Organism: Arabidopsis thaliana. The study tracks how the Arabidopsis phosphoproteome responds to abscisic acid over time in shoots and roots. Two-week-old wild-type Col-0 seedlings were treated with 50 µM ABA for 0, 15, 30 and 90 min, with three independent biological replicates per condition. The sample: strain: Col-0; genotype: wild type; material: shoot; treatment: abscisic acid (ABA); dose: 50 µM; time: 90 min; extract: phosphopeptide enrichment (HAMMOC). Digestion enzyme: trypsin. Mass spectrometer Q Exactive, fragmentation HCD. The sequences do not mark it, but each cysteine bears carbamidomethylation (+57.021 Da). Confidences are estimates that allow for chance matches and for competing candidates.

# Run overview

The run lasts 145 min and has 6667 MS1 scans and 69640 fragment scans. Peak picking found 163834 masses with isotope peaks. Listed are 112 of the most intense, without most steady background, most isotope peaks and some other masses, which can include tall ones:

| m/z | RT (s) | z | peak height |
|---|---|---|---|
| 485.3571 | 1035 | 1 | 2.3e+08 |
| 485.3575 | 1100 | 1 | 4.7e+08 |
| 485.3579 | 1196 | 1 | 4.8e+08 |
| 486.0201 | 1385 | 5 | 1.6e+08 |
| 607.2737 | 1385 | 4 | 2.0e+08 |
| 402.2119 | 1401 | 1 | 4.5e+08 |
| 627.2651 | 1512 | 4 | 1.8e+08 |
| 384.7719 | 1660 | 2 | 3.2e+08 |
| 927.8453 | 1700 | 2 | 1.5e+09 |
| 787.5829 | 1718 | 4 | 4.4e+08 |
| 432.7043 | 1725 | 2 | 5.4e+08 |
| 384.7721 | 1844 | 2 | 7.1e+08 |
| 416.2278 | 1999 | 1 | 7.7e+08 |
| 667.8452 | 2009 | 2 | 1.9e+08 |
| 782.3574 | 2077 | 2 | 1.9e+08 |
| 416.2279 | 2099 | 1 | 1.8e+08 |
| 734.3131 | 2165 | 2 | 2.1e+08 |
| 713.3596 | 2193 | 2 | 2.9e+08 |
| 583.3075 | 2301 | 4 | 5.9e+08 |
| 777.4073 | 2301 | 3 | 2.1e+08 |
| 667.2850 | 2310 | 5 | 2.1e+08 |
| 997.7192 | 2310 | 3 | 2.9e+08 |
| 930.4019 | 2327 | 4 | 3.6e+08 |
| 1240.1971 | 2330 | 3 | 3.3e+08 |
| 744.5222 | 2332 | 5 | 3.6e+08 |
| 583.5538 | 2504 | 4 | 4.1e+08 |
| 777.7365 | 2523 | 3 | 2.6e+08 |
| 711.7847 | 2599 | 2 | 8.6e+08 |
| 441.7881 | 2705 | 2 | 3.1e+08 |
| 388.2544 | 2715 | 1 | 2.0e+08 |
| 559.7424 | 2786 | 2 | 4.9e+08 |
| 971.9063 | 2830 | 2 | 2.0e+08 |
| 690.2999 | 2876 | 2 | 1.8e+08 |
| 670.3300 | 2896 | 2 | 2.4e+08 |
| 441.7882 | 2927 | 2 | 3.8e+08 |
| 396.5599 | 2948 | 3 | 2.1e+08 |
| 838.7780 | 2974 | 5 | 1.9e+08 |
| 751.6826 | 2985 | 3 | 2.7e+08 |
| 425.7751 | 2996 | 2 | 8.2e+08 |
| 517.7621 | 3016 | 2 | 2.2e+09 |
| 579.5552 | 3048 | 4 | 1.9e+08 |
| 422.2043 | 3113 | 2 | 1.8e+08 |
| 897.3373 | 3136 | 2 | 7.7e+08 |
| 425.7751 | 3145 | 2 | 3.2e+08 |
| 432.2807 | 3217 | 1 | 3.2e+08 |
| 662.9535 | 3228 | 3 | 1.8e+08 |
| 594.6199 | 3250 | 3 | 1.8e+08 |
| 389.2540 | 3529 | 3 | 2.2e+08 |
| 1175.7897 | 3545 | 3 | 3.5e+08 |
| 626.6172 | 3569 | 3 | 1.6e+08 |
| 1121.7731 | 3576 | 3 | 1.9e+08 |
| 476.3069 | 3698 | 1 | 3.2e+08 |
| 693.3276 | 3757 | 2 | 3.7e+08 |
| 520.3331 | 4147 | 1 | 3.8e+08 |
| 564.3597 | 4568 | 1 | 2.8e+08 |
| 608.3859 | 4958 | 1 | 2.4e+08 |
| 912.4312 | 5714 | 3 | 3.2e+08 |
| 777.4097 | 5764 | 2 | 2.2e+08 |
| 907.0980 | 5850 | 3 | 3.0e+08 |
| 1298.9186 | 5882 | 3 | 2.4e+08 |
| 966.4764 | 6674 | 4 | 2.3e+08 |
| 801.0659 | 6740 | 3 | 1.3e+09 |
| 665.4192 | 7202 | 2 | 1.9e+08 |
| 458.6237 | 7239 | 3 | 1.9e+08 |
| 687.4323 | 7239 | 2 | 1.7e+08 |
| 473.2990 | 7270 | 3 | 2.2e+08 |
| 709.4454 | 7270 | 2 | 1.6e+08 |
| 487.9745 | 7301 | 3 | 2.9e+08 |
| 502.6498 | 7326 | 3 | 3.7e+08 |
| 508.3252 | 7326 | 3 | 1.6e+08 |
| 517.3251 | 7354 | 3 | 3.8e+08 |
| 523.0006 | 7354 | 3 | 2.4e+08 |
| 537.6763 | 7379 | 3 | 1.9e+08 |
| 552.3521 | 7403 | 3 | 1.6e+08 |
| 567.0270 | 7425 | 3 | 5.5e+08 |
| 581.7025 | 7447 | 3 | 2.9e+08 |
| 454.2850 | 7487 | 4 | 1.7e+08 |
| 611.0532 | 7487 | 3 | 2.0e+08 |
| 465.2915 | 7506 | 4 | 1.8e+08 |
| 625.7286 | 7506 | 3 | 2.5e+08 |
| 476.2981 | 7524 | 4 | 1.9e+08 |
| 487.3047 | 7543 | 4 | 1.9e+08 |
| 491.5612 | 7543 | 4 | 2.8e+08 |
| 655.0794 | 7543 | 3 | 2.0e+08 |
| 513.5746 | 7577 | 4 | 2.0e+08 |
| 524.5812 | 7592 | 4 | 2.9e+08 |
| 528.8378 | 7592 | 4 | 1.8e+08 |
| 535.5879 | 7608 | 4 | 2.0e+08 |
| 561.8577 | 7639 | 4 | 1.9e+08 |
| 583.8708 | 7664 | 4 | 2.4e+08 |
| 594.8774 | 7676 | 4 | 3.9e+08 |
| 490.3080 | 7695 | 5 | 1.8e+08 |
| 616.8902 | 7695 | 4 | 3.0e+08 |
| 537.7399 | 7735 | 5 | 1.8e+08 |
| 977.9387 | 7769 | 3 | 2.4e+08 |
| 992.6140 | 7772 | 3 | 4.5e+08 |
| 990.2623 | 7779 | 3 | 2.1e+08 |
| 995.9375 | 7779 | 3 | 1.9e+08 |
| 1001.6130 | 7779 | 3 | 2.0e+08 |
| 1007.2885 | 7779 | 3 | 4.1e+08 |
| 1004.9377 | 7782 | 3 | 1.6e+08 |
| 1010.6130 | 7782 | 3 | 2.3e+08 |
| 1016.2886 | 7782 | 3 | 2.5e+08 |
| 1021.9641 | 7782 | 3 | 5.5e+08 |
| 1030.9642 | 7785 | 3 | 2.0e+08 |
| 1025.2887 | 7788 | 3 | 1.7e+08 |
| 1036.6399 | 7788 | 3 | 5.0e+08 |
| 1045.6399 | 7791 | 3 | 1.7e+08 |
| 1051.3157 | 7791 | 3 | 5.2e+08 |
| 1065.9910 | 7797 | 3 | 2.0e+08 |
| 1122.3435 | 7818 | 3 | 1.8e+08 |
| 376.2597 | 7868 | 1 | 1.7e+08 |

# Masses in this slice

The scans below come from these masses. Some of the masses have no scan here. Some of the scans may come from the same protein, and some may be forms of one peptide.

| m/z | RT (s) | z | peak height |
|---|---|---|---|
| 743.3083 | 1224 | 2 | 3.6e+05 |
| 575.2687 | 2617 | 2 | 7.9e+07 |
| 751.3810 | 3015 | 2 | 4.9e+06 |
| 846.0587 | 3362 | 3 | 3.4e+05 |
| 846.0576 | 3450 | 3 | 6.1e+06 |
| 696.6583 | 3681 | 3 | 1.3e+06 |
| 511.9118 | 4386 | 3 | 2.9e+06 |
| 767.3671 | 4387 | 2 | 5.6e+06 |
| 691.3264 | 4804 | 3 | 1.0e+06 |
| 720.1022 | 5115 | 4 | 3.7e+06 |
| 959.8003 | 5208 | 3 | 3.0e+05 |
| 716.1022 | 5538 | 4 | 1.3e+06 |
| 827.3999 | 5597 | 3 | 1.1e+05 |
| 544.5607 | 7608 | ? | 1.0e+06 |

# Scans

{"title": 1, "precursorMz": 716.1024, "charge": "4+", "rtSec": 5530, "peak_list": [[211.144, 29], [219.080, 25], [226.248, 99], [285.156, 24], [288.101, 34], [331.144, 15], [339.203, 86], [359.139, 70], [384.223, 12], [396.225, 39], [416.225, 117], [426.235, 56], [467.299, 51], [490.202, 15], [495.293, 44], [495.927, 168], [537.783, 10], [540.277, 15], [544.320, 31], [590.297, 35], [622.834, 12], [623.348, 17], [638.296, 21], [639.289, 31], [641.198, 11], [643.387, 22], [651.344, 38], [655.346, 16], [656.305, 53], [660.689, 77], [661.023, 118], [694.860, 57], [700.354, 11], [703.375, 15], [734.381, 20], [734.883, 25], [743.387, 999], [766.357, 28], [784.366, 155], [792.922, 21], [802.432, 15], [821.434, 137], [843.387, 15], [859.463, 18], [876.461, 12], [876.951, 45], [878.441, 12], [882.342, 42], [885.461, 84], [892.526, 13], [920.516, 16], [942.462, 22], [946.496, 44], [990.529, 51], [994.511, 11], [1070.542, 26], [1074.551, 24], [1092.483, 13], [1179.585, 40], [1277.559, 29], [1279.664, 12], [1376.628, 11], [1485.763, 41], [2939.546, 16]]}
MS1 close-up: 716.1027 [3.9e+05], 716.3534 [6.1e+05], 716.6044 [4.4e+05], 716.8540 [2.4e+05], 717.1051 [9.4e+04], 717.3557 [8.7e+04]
Shortlist:
  SMS(ph)APSLQPLQGVPSGGLQSSEVKPSGR (moderate, 65%)
  SMSAPS(ph)LQPLQGVPSGGLQSSEVKPSGR (very weak, 25%)
  S(ph)MSAPSLQPLQGVPSGGLQSSEVKPSGR (very weak, 10%)
The doubt is over which residue is modified.
Peak annotations for the first candidate: PL internal (211.144), b(2) (219.080), QGV internal (285.156), b(3)-H3PO4 (288.101), LQP internal (339.203), b(4)-H3PO4 (359.139), PLQG internal (396.225), y(4) (416.225), PSLQ internal (426.235), PLQGV internal (495.293), y(15)^3 (495.927), y(10)^2 (537.783), PSGGLQ internal (540.277), y(5) (544.320), y(12)^2 (622.834), b(6) (641.198), y(6) (643.387), y(13)^2 (651.344), b(7)-H3PO4 (656.305), y(20)^3 (660.689), y(20)^3 isotope (661.023), y(14)^2 (694.860), y(21)^3 (703.375), y(15)-H2O^2 (734.381), y(15)-H2O^2 isotope (734.883), y(15)^2 (743.387), b(8)-H3PO4 (784.366), y(16)^2 (792.922), y(24)^3 (802.432), y(17)^2 (821.434), y(8) (859.463), y(18)-H2O^2 (876.461), y(18)-NH3^2 (876.951), b(8) (882.342), y(18)^2 (885.461), y(9) (946.496), y(20)^2 (990.529), b(10)-H3PO4 (994.511), y(10) (1074.551), b(10) (1092.483), b(12)-H3PO4 (1179.585), b(12) (1277.559), b(13) (1376.628), y(15) (1485.763)

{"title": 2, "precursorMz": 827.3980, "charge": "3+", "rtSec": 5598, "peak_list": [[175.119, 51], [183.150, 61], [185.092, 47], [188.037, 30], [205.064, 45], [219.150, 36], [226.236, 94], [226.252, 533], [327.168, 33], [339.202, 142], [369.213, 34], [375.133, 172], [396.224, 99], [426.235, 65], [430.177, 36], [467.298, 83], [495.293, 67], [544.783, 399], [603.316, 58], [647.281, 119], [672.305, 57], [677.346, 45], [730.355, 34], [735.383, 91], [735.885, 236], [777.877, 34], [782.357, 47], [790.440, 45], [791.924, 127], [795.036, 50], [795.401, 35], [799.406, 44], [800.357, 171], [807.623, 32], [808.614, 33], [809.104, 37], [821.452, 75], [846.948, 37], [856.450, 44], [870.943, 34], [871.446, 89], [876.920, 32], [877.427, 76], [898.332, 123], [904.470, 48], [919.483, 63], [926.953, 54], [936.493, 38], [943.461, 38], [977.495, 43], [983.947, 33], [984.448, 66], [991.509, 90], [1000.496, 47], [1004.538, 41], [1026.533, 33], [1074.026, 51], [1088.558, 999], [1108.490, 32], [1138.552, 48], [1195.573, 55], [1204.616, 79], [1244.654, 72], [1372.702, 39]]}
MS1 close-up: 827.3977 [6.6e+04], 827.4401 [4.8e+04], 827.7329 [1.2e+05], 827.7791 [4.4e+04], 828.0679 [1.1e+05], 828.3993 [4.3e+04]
Shortlist:
  S(ph)M(ox)SAPSLQPLQGVPSGGLQSSEVK (moderate, 75%)
  SM(ox)S(ph)APSLQPLQGVPSGGLQSSEVK (very weak, 10%)
The doubt is over which residue is modified.
Peak annotations for the first candidate: PS internal (185.092), LQP internal (339.202), APSL internal (369.213), b(4)-H3PO4 (375.133), PLQG internal (396.224), PSLQ internal (426.235), PLQGV internal (495.293), y(11)^2 (544.783), b(7)-H3PO4 (672.305), y(6) (677.346), y(7) (790.440), y(16)^2 (791.924), b(8)-H3PO4 (800.357), y(17)-H2O^2 (846.948), b(8) (898.332), y(9) (904.470), y(10) (991.509), y(20)^2 (1004.538), y(11) (1088.558), b(10) (1108.490), b(11)-H3PO4 (1138.552), b(12)-H3PO4 (1195.573), y(13) (1244.654), y(14) (1372.702)

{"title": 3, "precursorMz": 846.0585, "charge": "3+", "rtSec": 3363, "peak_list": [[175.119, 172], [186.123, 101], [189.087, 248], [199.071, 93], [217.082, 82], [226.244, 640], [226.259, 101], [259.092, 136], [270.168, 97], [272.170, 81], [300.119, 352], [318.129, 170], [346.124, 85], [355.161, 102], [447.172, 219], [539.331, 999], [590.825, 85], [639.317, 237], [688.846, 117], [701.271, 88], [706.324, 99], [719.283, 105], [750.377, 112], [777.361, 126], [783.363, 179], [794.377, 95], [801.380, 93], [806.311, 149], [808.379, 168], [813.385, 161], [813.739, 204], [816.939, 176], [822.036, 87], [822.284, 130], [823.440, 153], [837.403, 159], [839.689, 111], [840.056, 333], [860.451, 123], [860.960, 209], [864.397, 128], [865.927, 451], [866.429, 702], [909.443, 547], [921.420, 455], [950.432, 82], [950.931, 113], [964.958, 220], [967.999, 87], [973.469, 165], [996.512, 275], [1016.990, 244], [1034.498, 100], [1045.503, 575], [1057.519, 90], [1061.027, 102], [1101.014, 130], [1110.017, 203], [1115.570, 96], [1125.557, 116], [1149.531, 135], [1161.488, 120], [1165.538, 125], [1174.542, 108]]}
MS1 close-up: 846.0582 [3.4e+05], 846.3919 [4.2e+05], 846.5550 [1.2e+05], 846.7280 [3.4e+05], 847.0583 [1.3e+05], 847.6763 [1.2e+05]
Shortlist:
  TSEEGSQSPEQVKDLGSAS(ph)PPVAR (very strong, 98%)
Peak annotations: y(1) (175.119), b(2) (189.087), SE-H2O internal (199.071), SE internal (217.082), EE internal (259.092), y(5)^2 (270.168), b(3)-H2O (300.119), b(3) (318.129), SEE internal (346.124), PEQ internal (355.161), b(4) (447.172), y(5) (539.331), y(12)^2 (639.317), y(13)^2 (688.846), b(7)-H2O (701.271), y(6) (706.324), b(7) (719.283), y(7) (777.361), y(22)^3 (783.363), b(8) (806.311), b(15)^2 (808.379), y(16)-H3PO4^2 (816.939), y(9)-H3PO4 (823.440), precursor-H2O^3 (840.056), y(17)-H3PO4^2 (860.451), y(17)-H3PO4^2 isotope (860.960), y(8) (864.397), y(16)^2 (865.927), y(16)^2 isotope (866.429), y(17)^2 (909.443), y(9) (921.420), b(19)-H3PO4^2 (950.432), b(19)-H3PO4^2 isotope (950.931), y(18)-NH3^2 (964.958), y(19)-H3PO4^2 (967.999), y(18)^2 (973.469), y(20)-H3PO4^2 (996.512), y(19)^2 (1016.990), y(10) (1034.498), y(20)^2 (1045.503), y(21)-H3PO4^2 (1061.027), y(21)-H2O^2 (1101.014), y(21)^2 (1110.017), y(22)-H3PO4^2 (1125.557), y(11) (1149.531), y(22)-H2O^2 (1165.538), y(22)^2 (1174.542)

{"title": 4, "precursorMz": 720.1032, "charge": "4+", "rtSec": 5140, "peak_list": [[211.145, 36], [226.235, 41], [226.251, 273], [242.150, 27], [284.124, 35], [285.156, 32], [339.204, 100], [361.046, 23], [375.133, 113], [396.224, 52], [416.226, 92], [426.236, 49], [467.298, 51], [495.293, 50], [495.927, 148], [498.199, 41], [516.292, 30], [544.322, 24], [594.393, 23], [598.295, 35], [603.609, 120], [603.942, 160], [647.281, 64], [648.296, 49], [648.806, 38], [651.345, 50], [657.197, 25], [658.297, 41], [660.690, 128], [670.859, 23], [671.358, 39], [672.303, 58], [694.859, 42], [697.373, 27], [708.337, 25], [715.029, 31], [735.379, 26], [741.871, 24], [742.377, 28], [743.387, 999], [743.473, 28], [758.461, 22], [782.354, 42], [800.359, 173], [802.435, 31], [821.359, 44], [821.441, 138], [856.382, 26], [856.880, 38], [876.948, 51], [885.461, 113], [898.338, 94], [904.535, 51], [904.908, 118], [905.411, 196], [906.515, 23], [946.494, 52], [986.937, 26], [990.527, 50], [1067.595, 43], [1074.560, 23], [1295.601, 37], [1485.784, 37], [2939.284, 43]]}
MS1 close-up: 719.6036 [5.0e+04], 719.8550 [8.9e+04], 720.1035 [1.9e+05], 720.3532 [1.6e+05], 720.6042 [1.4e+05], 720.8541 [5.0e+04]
Shortlist:
  S(ph)M(ox)SAPSLQPLQGVPSGGLQSSEVKPSGR (weak, 45%)
  SM(ox)S(ph)APSLQPLQGVPSGGLQSSEVKPSGR (very weak, 30%)
  SM(ox)SAPS(ph)LQPLQGVPSGGLQSSEVKPSGR (very weak, 15%)
The doubt is over which residue is modified.
Peak annotations for the first candidate: PL internal (211.145), LQ internal (242.150), QGV internal (285.156), LQP internal (339.204), b(4)-H3PO4 (375.133), PLQG internal (396.224), y(4) (416.226), PSLQ internal (426.236), PLQGV internal (495.293), y(15)^3 (495.927), y(5) (544.322), y(13)^2 (651.345), b(6) (657.197), y(20)^3 (660.690), b(7)-H3PO4 (672.303), y(14)^2 (694.859), y(15)^2 (743.387), b(8)-H3PO4 (800.359), y(24)^3 (802.435), y(17)^2 (821.441), y(18)-NH3^2 (876.948), y(18)^2 (885.461), b(8) (898.338), y(9) (946.494), y(20)^2 (990.527), y(10) (1074.560)

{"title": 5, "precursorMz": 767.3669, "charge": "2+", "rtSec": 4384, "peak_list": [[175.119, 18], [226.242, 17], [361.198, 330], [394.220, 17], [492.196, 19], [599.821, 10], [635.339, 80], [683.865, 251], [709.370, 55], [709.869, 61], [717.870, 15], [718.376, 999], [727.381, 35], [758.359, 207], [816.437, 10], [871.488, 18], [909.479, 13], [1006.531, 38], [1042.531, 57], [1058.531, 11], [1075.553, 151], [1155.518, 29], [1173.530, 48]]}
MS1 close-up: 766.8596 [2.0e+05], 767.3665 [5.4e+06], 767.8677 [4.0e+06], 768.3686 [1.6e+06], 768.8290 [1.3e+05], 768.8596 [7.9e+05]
Shortlist:
  S(ph)PARPEILNDWR (very strong, 99%)
Peak annotations: y(1) (175.119), y(2) (361.198), b(4)-H3PO4 (394.220), b(4) (492.196), y(9)^2 (599.821), y(10)^2 (635.339), y(11)^2 (683.865), precursor-H3PO4^2 (718.376), precursor-H2O^2 (758.359), y(6) (816.437), y(8) (1042.531), b(10)-H3PO4 (1075.553), b(10)-H2O (1155.518), b(10) (1173.530)

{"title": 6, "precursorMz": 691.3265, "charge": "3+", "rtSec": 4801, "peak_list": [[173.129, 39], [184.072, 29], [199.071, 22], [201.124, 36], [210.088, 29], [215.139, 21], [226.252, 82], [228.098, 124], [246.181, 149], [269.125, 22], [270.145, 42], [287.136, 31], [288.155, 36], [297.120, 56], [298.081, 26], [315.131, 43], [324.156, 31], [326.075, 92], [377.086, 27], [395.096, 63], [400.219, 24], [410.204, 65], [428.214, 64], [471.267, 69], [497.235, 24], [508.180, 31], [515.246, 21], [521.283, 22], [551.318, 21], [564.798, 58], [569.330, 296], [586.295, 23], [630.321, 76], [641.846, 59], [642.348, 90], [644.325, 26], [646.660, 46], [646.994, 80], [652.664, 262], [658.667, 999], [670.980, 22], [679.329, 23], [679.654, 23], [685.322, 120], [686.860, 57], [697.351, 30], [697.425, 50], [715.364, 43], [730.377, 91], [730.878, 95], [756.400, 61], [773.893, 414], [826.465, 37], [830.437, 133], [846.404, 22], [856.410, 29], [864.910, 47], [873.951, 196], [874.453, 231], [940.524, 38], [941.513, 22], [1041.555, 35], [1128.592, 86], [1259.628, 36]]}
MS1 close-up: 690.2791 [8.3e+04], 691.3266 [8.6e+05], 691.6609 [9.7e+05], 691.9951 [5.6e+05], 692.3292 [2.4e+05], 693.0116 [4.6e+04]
Shortlist:
  S(ph)GTSLSSLMSTNEKPPEVK (strong, 90%)
  SGT(ph)SLSSLMSTNEKPPEVK (very weak, 10%)
The doubt is over which residue is modified.
Peak annotations for the first candidate: SL-CO internal (173.129), SL internal (201.124), b(3)-H3PO4 (228.098), y(2) (246.181), SLS-H2O internal (270.145), SLS internal (288.155), a(3) (298.081), b(4)-H3PO4 (315.131), PPE internal (324.156), b(3) (326.075), b(4)-H2O (395.096), b(5)-H3PO4 (428.214), b(5)-H2O (508.180), b(6)-H3PO4 (515.246), y(9)^2 (521.283), y(5)-H2O (551.318), y(10)^2 (564.798), y(5) (569.330), y(11)^2 (630.321), precursor-H3PO4^3 (658.667), precursor-H2O^3 (685.322), y(12)^2 (686.860), y(6) (697.425), b(8)-H3PO4 (715.364), y(13)^2 (730.377), y(13)^2 isotope (730.878), y(14)^2 (773.893), y(7) (826.465), y(15)^2 (830.437), b(9)-H3PO4 (846.404), b(17)-H3PO4^2 (864.910), y(16)^2 (873.951), y(16)^2 isotope (874.453), y(9) (1041.555), y(10) (1128.592), y(11) (1259.628)

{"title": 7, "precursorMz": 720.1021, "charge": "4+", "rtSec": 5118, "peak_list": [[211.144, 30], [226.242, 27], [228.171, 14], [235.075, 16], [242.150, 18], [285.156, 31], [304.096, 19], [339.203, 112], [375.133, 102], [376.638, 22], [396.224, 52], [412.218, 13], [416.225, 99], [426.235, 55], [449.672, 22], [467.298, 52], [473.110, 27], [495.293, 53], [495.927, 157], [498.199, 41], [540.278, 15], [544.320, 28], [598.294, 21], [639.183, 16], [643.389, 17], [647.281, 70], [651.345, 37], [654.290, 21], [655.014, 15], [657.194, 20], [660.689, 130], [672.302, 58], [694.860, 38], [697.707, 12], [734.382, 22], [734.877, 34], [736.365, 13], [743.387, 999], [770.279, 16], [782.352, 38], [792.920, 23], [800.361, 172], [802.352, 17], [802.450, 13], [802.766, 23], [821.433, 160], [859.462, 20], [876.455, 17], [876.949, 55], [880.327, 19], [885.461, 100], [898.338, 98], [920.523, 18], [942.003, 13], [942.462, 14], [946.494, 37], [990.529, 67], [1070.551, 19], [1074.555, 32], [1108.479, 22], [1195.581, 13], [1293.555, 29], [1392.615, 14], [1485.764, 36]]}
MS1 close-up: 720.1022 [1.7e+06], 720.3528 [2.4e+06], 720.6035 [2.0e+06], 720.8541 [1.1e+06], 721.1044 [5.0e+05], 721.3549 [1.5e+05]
Shortlist:
  SM(ox)S(ph)APSLQPLQGVPSGGLQSSEVKPSGR (moderate, 80%)
  S(ph)M(ox)SAPSLQPLQGVPSGGLQSSEVKPSGR (very weak, 15%)
The doubt is over which residue is modified.
Peak annotations for the first candidate: PL internal (211.144), VK internal (228.171), b(2) (235.075), LQ internal (242.150), QGV internal (285.156), b(3)-H3PO4 (304.096), LQP internal (339.203), b(4)-H3PO4 (375.133), PLQG internal (396.224), PSGGL internal (412.218), y(4) (416.225), PSLQ internal (426.235), b(4) (473.110), PLQGV internal (495.293), y(15)^3 (495.927), PSGGLQ internal (540.278), y(5) (544.320), b(6)-H2O (639.183), y(6) (643.389), y(13)^2 (651.345), b(6) (657.194), y(20)^3 (660.689), b(7)-H3PO4 (672.302), y(14)^2 (694.860), y(15)-H2O^2 (734.382), y(15)-NH3^2 (734.877), y(15)^2 (743.387), b(7) (770.279), y(16)^2 (792.920), b(8)-H3PO4 (800.361), y(17)^2 (821.433), y(8) (859.462), y(18)-H2O^2 (876.455), y(18)-NH3^2 (876.949), b(8)-H2O (880.327), y(18)^2 (885.461), b(8) (898.338), y(19)^2 (942.003), y(9) (946.494), y(20)^2 (990.529), y(10) (1074.555), b(10) (1108.479), b(12)-H3PO4 (1195.581), b(12) (1293.555), b(13) (1392.615), y(15) (1485.764)

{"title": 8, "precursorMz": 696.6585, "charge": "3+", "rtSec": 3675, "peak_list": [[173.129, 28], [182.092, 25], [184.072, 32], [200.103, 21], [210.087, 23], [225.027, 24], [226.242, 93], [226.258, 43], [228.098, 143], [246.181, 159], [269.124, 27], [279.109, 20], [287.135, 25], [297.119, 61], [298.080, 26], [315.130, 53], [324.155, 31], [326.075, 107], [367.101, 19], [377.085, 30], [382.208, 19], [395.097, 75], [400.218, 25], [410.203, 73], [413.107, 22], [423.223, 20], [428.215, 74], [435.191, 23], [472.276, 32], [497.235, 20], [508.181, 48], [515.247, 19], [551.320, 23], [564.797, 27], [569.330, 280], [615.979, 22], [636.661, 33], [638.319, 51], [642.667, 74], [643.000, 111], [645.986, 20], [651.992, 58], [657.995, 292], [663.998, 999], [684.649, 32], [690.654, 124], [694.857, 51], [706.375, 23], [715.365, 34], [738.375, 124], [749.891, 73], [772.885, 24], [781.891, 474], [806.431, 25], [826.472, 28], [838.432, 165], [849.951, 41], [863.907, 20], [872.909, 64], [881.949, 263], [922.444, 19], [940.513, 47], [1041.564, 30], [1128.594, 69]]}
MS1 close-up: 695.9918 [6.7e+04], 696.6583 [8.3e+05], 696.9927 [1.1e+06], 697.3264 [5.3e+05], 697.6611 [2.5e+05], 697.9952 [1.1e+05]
Relative to scan 6, the neutral mass is about 16.00 Da heavier. The peaks in common include scan 6's b(3), y(2), y(5), y(7), y(9), y(10) and y(10)^2. Shifted by that mass, divided by the ion's charge: scan 6's y(11)^2 to 638.319, y(12)^2 to 694.857, y(13)^2 to 738.375, y(14)^2 to 781.891, y(15)^2 to 838.432.
Shortlist:
  S(ph)GTSLSSLM(ox)STNEKPPEVK (strong, 95%)
Peak annotations: b(2) (225.027), b(3)-H3PO4 (228.098), y(2) (246.181), a(3) (298.080), b(4)-H3PO4 (315.130), PPE internal (324.155), b(3) (326.075), b(4)-H2O (395.097), b(4) (413.107), PPEV internal (423.223), b(5)-H3PO4 (428.215), SSLM(ox) internal (435.191), y(4) (472.276), b(5)-H2O (508.181), b(6)-H3PO4 (515.247), y(5)-H2O (551.320), y(10)^2 (564.797), y(5) (569.330), y(11)^2 (638.319), precursor-H3PO4^3 (663.998), precursor-H2O^3 (690.654), y(12)^2 (694.857), y(13)-CH4SO^2 (706.375), b(8)-H3PO4 (715.365), y(13)^2 (738.375), y(14)-CH4SO^2 (749.891), y(14)-H2O^2 (772.885), y(14)^2 (781.891), y(15)-CH4SO^2 (806.431), y(7) (826.472), y(15)^2 (838.432), y(16)-CH4SO^2 (849.951), b(17)-H3PO4^2 (872.909), y(16)^2 (881.949), b(18)-H3PO4^2 (922.444), y(8) (940.513), y(9) (1041.564), y(10) (1128.594)

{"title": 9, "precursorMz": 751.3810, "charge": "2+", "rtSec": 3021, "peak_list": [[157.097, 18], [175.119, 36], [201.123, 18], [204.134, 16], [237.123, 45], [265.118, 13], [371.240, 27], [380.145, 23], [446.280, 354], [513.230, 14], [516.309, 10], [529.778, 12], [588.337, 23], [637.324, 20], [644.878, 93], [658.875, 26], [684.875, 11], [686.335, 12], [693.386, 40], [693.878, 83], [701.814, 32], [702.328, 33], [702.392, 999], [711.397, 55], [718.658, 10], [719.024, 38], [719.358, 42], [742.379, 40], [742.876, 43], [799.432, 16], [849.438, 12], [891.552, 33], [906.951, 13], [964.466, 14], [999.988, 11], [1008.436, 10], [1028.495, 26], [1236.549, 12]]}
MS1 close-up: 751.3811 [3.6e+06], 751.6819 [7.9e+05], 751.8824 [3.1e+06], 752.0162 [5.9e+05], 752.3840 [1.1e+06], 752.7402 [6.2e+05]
Shortlist:
  DLGSAS(ph)PPVARPVR (very strong, 99%)
Peak annotations: y(1) (175.119), a(2) (201.123), y(3) (371.240), y(8)^2 (446.280), b(6)-H3PO4 (513.230), y(10)-H3PO4^2 (516.309), y(9)^2 (529.778), y(12)-H3PO4^2 (588.337), y(12)^2 (637.324), y(13)-H3PO4^2 (644.878), precursor-H3PO4^2 (702.392), precursor-H2O^2 (742.379), precursor-H2O^2 isotope (742.876), y(8) (891.552)

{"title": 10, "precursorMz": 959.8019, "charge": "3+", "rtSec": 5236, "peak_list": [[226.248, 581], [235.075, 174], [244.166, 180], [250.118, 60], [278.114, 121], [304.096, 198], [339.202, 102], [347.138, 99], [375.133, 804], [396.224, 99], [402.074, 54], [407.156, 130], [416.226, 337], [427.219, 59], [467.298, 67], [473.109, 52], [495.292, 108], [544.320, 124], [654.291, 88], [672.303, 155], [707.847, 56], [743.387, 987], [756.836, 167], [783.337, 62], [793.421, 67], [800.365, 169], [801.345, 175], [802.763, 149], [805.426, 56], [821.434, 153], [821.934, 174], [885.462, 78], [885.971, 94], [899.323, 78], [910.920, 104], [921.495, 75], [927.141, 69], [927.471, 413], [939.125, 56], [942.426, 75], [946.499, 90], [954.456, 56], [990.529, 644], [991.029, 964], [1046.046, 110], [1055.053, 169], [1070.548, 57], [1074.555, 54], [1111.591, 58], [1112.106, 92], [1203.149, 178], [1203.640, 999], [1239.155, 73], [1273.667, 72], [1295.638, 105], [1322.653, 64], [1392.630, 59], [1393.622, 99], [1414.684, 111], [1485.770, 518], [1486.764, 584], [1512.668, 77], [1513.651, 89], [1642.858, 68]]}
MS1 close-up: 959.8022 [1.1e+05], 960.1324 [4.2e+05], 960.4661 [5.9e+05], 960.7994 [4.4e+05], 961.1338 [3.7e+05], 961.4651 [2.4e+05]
Shortlist:
  SM(ox)S(ph)APSLQPLQGVPSGGLQSSEVKPSGR (moderate, 75%)
  S(ph)M(ox)SAPSLQPLQGVPSGGLQSSEVKPSGR (very weak, 15%)
The doubt is over which residue is modified.
Peak annotations for the first candidate: b(2) (235.075), b(3)-H3PO4 (304.096), LQP internal (339.202), b(4)-H3PO4 (375.133), PLQG internal (396.224), b(3) (402.074), y(4) (416.226), b(4) (473.109), PLQGV internal (495.292), y(5) (544.320), b(7)-H3PO4 (672.303), y(15)^2 (743.387), b(8)-H3PO4 (800.365), y(17)^2 (821.434), y(17)^2 isotope (821.934), y(18)^2 (885.462), y(18)^2 isotope (885.971), precursor-H3PO4^3 (927.141), y(9) (946.499), y(20)^2 (990.529), y(20)^2 isotope (991.029), y(21)-NH3^2 (1046.046), y(10) (1074.555), y(24)^2 (1203.149), b(13) (1392.630), b(13) isotope (1393.622), y(15) (1485.770), y(15) isotope (1486.764)

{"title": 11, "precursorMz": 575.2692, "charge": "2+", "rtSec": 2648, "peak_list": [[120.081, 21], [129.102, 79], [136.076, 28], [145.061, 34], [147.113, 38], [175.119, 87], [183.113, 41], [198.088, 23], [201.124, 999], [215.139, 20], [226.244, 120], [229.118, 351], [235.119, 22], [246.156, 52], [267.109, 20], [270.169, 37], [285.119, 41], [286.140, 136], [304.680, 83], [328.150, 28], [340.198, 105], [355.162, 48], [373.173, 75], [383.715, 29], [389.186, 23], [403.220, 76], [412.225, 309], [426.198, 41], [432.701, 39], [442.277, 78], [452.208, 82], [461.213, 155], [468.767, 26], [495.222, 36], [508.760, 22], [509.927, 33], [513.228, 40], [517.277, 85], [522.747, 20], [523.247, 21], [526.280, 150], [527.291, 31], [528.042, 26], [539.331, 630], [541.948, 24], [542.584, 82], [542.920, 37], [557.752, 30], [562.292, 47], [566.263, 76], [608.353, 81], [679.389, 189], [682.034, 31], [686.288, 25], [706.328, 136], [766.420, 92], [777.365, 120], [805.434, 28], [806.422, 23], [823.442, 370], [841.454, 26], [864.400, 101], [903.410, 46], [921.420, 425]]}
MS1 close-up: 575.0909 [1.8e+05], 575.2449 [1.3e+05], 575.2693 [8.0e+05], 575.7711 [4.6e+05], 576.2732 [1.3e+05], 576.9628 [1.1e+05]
Compared with scan 9, this peptide measures about 352.22 Da lighter. Recurring here: that scan's y(1). Moved by the same mass, divided by the ion's charge: scan 9's y(8) to 539.331 (y(5) here), y(8)^2 to 270.169 (y(5)^2 here), y(12)^2 to 461.213 (y(9)^2 here).
Shortlist:
  DLGSAS(ph)PPVAR (very strong, 99%)
Peak annotations: GS internal (145.061), y(1) (175.119), a(2) (201.124), b(2) (229.118), y(2) (246.156), y(5)^2 (270.169), b(3) (286.140), y(6)-H3PO4^2 (304.680), y(7)-H3PO4^2 (340.198), b(4)-H2O (355.162), b(4) (373.173), y(8)-H3PO4^2 (383.715), y(7)^2 (389.186), y(9)-H3PO4^2 (412.225), b(5)-H2O (426.198), y(8)^2 (432.701), y(4) (442.277), y(9)-H2O^2 (452.208), y(9)^2 (461.213), y(10)-H3PO4^2 (468.767), b(6)-H3PO4 (513.228), precursor-H3PO4^2 (526.280), y(5) (539.331), precursor-H2O^2 (566.263), y(6)-H3PO4 (608.353), y(7)-H3PO4 (679.389), y(6) (706.328), y(8)-H3PO4 (766.420), y(7) (777.365), y(9)-H3PO4 (823.442), y(8) (864.400), y(9)-H2O (903.410), y(9) (921.420)

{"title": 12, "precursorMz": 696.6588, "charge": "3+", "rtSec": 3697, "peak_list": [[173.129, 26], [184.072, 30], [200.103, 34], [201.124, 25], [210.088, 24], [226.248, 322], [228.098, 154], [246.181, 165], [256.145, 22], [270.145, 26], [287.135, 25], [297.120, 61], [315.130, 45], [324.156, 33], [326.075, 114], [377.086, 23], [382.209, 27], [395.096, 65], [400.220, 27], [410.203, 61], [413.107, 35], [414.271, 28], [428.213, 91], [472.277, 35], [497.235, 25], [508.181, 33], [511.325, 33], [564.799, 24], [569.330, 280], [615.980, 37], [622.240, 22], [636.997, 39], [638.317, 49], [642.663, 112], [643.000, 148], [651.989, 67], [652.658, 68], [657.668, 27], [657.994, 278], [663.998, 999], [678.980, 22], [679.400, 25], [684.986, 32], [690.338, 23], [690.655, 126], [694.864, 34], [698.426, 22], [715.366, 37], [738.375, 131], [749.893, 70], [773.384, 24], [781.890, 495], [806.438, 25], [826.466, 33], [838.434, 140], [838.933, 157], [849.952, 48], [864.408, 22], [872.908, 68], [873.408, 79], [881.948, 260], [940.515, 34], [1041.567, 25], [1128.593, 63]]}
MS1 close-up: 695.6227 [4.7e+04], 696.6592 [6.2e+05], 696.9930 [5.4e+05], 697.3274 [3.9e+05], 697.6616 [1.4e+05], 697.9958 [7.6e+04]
The same precursor as scan 8 and at about the same time. Recurring here: scan 8's y(10), y(10)^2, y(11)^2, y(12)^2, y(13)^2, y(14)^2, y(15)^2 and y(16)^2.
Shortlist:
  S(ph)GTSLSSLM(ox)STNEKPPEVK (strong, 90%)
  SGT(ph)SLSSLM(ox)STNEKPPEVK (very weak, 5%)
The doubt is over which residue is modified.
Peak annotations for the first candidate: SL-CO internal (173.129), SL internal (201.124), b(3)-H3PO4 (228.098), y(2) (246.181), b(4)-H3PO4 (315.130), PPE internal (324.156), b(3) (326.075), b(4)-H2O (395.096), b(4) (413.107), b(5)-H3PO4 (428.213), y(4) (472.277), b(5)-H2O (508.181), y(10)^2 (564.799), y(5) (569.330), y(11)^2 (638.317), precursor-H3PO4^3 (663.998), precursor-H2O^3 (690.655), y(12)^2 (694.864), b(8)-H3PO4 (715.366), y(13)^2 (738.375), y(14)-CH4SO^2 (749.893), y(14)-NH3^2 (773.384), y(14)^2 (781.890), y(15)-CH4SO^2 (806.438), y(7) (826.466), y(15)^2 (838.434), y(15)^2 isotope (838.933), y(16)-CH4SO^2 (849.952), b(17)-H3PO4^2 (872.908), b(17)-H3PO4^2 isotope (873.408), y(16)^2 (881.948), y(8) (940.515), y(9) (1041.567), y(10) (1128.593)

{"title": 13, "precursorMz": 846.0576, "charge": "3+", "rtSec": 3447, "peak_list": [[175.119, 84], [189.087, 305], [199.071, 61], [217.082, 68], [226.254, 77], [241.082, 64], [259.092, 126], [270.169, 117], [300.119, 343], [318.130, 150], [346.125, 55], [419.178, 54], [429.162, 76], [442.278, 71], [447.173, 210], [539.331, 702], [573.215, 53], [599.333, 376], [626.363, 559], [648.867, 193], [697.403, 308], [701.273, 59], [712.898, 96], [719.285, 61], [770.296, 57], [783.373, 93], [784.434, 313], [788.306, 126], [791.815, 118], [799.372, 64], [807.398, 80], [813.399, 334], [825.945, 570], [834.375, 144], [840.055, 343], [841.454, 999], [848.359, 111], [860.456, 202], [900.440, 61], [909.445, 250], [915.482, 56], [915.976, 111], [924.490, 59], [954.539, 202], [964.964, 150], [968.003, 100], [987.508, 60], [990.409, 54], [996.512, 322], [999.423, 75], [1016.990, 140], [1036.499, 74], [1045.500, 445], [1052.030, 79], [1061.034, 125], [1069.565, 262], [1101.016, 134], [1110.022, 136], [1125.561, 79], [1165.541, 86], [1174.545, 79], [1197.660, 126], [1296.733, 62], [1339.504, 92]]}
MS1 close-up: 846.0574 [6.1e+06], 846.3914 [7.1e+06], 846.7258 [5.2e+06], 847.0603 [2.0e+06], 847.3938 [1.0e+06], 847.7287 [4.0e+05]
Same precursor as scan 3. A modification may sit on another residue here, which would move the fragments between the two sites. The peaks in common include that scan's y(1), y(5), y(5)^2, y(17)^2, y(19)^2, y(20)^2, y(21)^2 and y(22)^2.
Shortlist:
  TSEEGSQS(ph)PEQVKDLGSASPPVAR (very strong, 99%)
Peak annotations: y(1) (175.119), b(2) (189.087), SE-H2O internal (199.071), SE internal (217.082), EE-H2O internal (241.082), EE internal (259.092), y(5)^2 (270.169), b(3)-H2O (300.119), b(3) (318.130), SEE internal (346.125), a(4) (419.178), b(4)-H2O (429.162), y(4) (442.278), b(4) (447.173), y(5) (539.331), b(6)-H2O (573.215), y(12)^2 (599.333), y(6) (626.363), y(13)^2 (648.867), y(7) (697.403), b(7)-H2O (701.273), y(14)^2 (712.898), b(7) (719.285), y(8) (784.434), b(8)-H3PO4 (788.306), b(14)^2 (791.815), b(15)-H3PO4^2 (799.372), precursor-H3PO4^3 (813.399), y(16)^2 (825.945), precursor-H2O^3 (840.055), y(9) (841.454), b(15)^2 (848.359), y(17)-H3PO4^2 (860.456), y(17)-H2O^2 (900.440), y(17)^2 (909.445), y(18)-H3PO4^2 (924.490), y(10) (954.539), y(18)-NH3^2 (964.964), y(19)-H3PO4^2 (968.003), b(19)-H2O^2 (990.409), y(20)-H3PO4^2 (996.512), b(19)^2 (999.423), y(19)^2 (1016.990), y(20)-H2O^2 (1036.499), y(20)^2 (1045.500), y(21)-H3PO4^2 (1061.034), y(11) (1069.565), y(21)-H2O^2 (1101.016), y(21)^2 (1110.022), y(22)-H3PO4^2 (1125.561), y(22)-H2O^2 (1165.541), y(22)^2 (1174.545), y(12) (1197.660), y(13) (1296.733), b(12) (1339.504)

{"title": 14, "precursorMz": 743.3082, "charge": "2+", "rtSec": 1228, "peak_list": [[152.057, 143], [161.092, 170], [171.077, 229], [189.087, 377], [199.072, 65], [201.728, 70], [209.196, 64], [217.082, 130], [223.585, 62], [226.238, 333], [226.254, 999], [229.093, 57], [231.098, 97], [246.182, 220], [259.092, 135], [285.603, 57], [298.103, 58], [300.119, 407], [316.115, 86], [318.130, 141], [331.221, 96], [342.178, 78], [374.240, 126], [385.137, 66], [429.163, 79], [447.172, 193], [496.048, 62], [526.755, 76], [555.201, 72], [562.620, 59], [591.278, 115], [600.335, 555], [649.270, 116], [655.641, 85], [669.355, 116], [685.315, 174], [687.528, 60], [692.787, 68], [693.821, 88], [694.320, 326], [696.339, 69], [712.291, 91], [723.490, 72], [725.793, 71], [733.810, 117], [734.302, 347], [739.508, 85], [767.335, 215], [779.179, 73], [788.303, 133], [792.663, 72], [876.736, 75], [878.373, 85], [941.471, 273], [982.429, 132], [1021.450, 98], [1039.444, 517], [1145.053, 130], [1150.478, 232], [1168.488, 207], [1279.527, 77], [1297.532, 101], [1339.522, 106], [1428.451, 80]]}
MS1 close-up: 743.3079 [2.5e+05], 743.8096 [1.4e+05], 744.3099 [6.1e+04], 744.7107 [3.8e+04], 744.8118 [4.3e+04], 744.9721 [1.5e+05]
Compared with scan 13, the neutral mass is about 1050.55 Da lighter. The peaks in common include scan 13's b(2), b(3) and b(4). Shifted by that mass, divided by the ion's charge: scan 13's y(13) to 246.182 (y(2) here), y(22)^2 to 649.270 (y(11)^2 here).
Shortlist:
  TSEEGSQS(ph)PEQVK (very strong, 99%)
Peak annotations: a(2) (161.092), b(2)-H2O (171.077), b(2) (189.087), SE-H2O internal (199.072), SE internal (217.082), EE-CO internal (231.098), y(2) (246.182), EE internal (259.092), EEG-H2O internal (298.103), b(3)-H2O (300.119), EEG internal (316.115), b(3) (318.130), y(3) (374.240), b(4)-H2O (429.163), b(4) (447.172), y(5) (600.335), y(11)^2 (649.270), y(6)-H3PO4 (669.355), y(12)^2 (692.787), precursor-H3PO4^2 (694.320), precursor-H2O^2 (734.302), y(6) (767.335), b(8)-H3PO4 (788.303), y(7)-NH3 (878.373), y(9)-H3PO4 (941.471), y(8) (982.429), y(9) (1039.444), y(10)-H2O (1150.478), y(10) (1168.488), y(11)-H2O (1279.527), y(11) (1297.532)

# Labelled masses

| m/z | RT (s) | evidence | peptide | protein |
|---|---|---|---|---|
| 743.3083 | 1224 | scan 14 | TSEEGSQS(ph)PEQVK | NIG (A0A178V2M7) |
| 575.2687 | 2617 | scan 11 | DLGSAS(ph)PPVAR | NIG (A0A178V2M7) |
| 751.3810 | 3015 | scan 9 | DLGSAS(ph)PPVARPVR | NIG (A0A178V2M7) |
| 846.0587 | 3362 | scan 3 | TSEEGSQSPEQVKDLGSAS(ph)PPVAR | NIG (A0A178V2M7) |
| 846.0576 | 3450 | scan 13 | TSEEGSQS(ph)PEQVKDLGSASPPVAR | NIG (A0A178V2M7) |
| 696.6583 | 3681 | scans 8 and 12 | S(ph)GTSLSSLM(ox)STNEKPPEVK | NIG (A0A178V2M7) |
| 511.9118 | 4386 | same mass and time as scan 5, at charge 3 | S(ph)PARPEILNDWR | NIG (A0A178V2M7) |
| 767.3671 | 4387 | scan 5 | S(ph)PARPEILNDWR | NIG (A0A178V2M7) |
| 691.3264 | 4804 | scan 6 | S(ph)GTSLSSLMSTNEKPPEVK (site uncertain) | NIG (A0A178V2M7) |
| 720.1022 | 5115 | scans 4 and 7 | SM(ox)S(ph)APSLQPLQGVPSGGLQSSEVKPSGR (site uncertain) | NIG (A0A178V2M7) |
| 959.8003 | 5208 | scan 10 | SM(ox)S(ph)APSLQPLQGVPSGGLQSSEVKPSGR (site uncertain) | NIG (A0A178V2M7) |
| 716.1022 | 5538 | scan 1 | SMS(ph)APSLQPLQGVPSGGLQSSEVKPSGR (site uncertain) | NIG (A0A178V2M7) |
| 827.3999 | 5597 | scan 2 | S(ph)M(ox)SAPSLQPLQGVPSGGLQSSEVK (site uncertain) | NIG (A0A178V2M7) |
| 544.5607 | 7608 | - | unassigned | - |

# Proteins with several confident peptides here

- Scans 1, 2, 3, 4, 5, 6, 7, 8, 9, 10, 11, 12, 13 and 14: 8 peptides of NIG (AXX17_At4g15140, A0A178V2M7). These scans cover residues 180-191, 201-227, 259-277 and 405-432 of its 602 residues.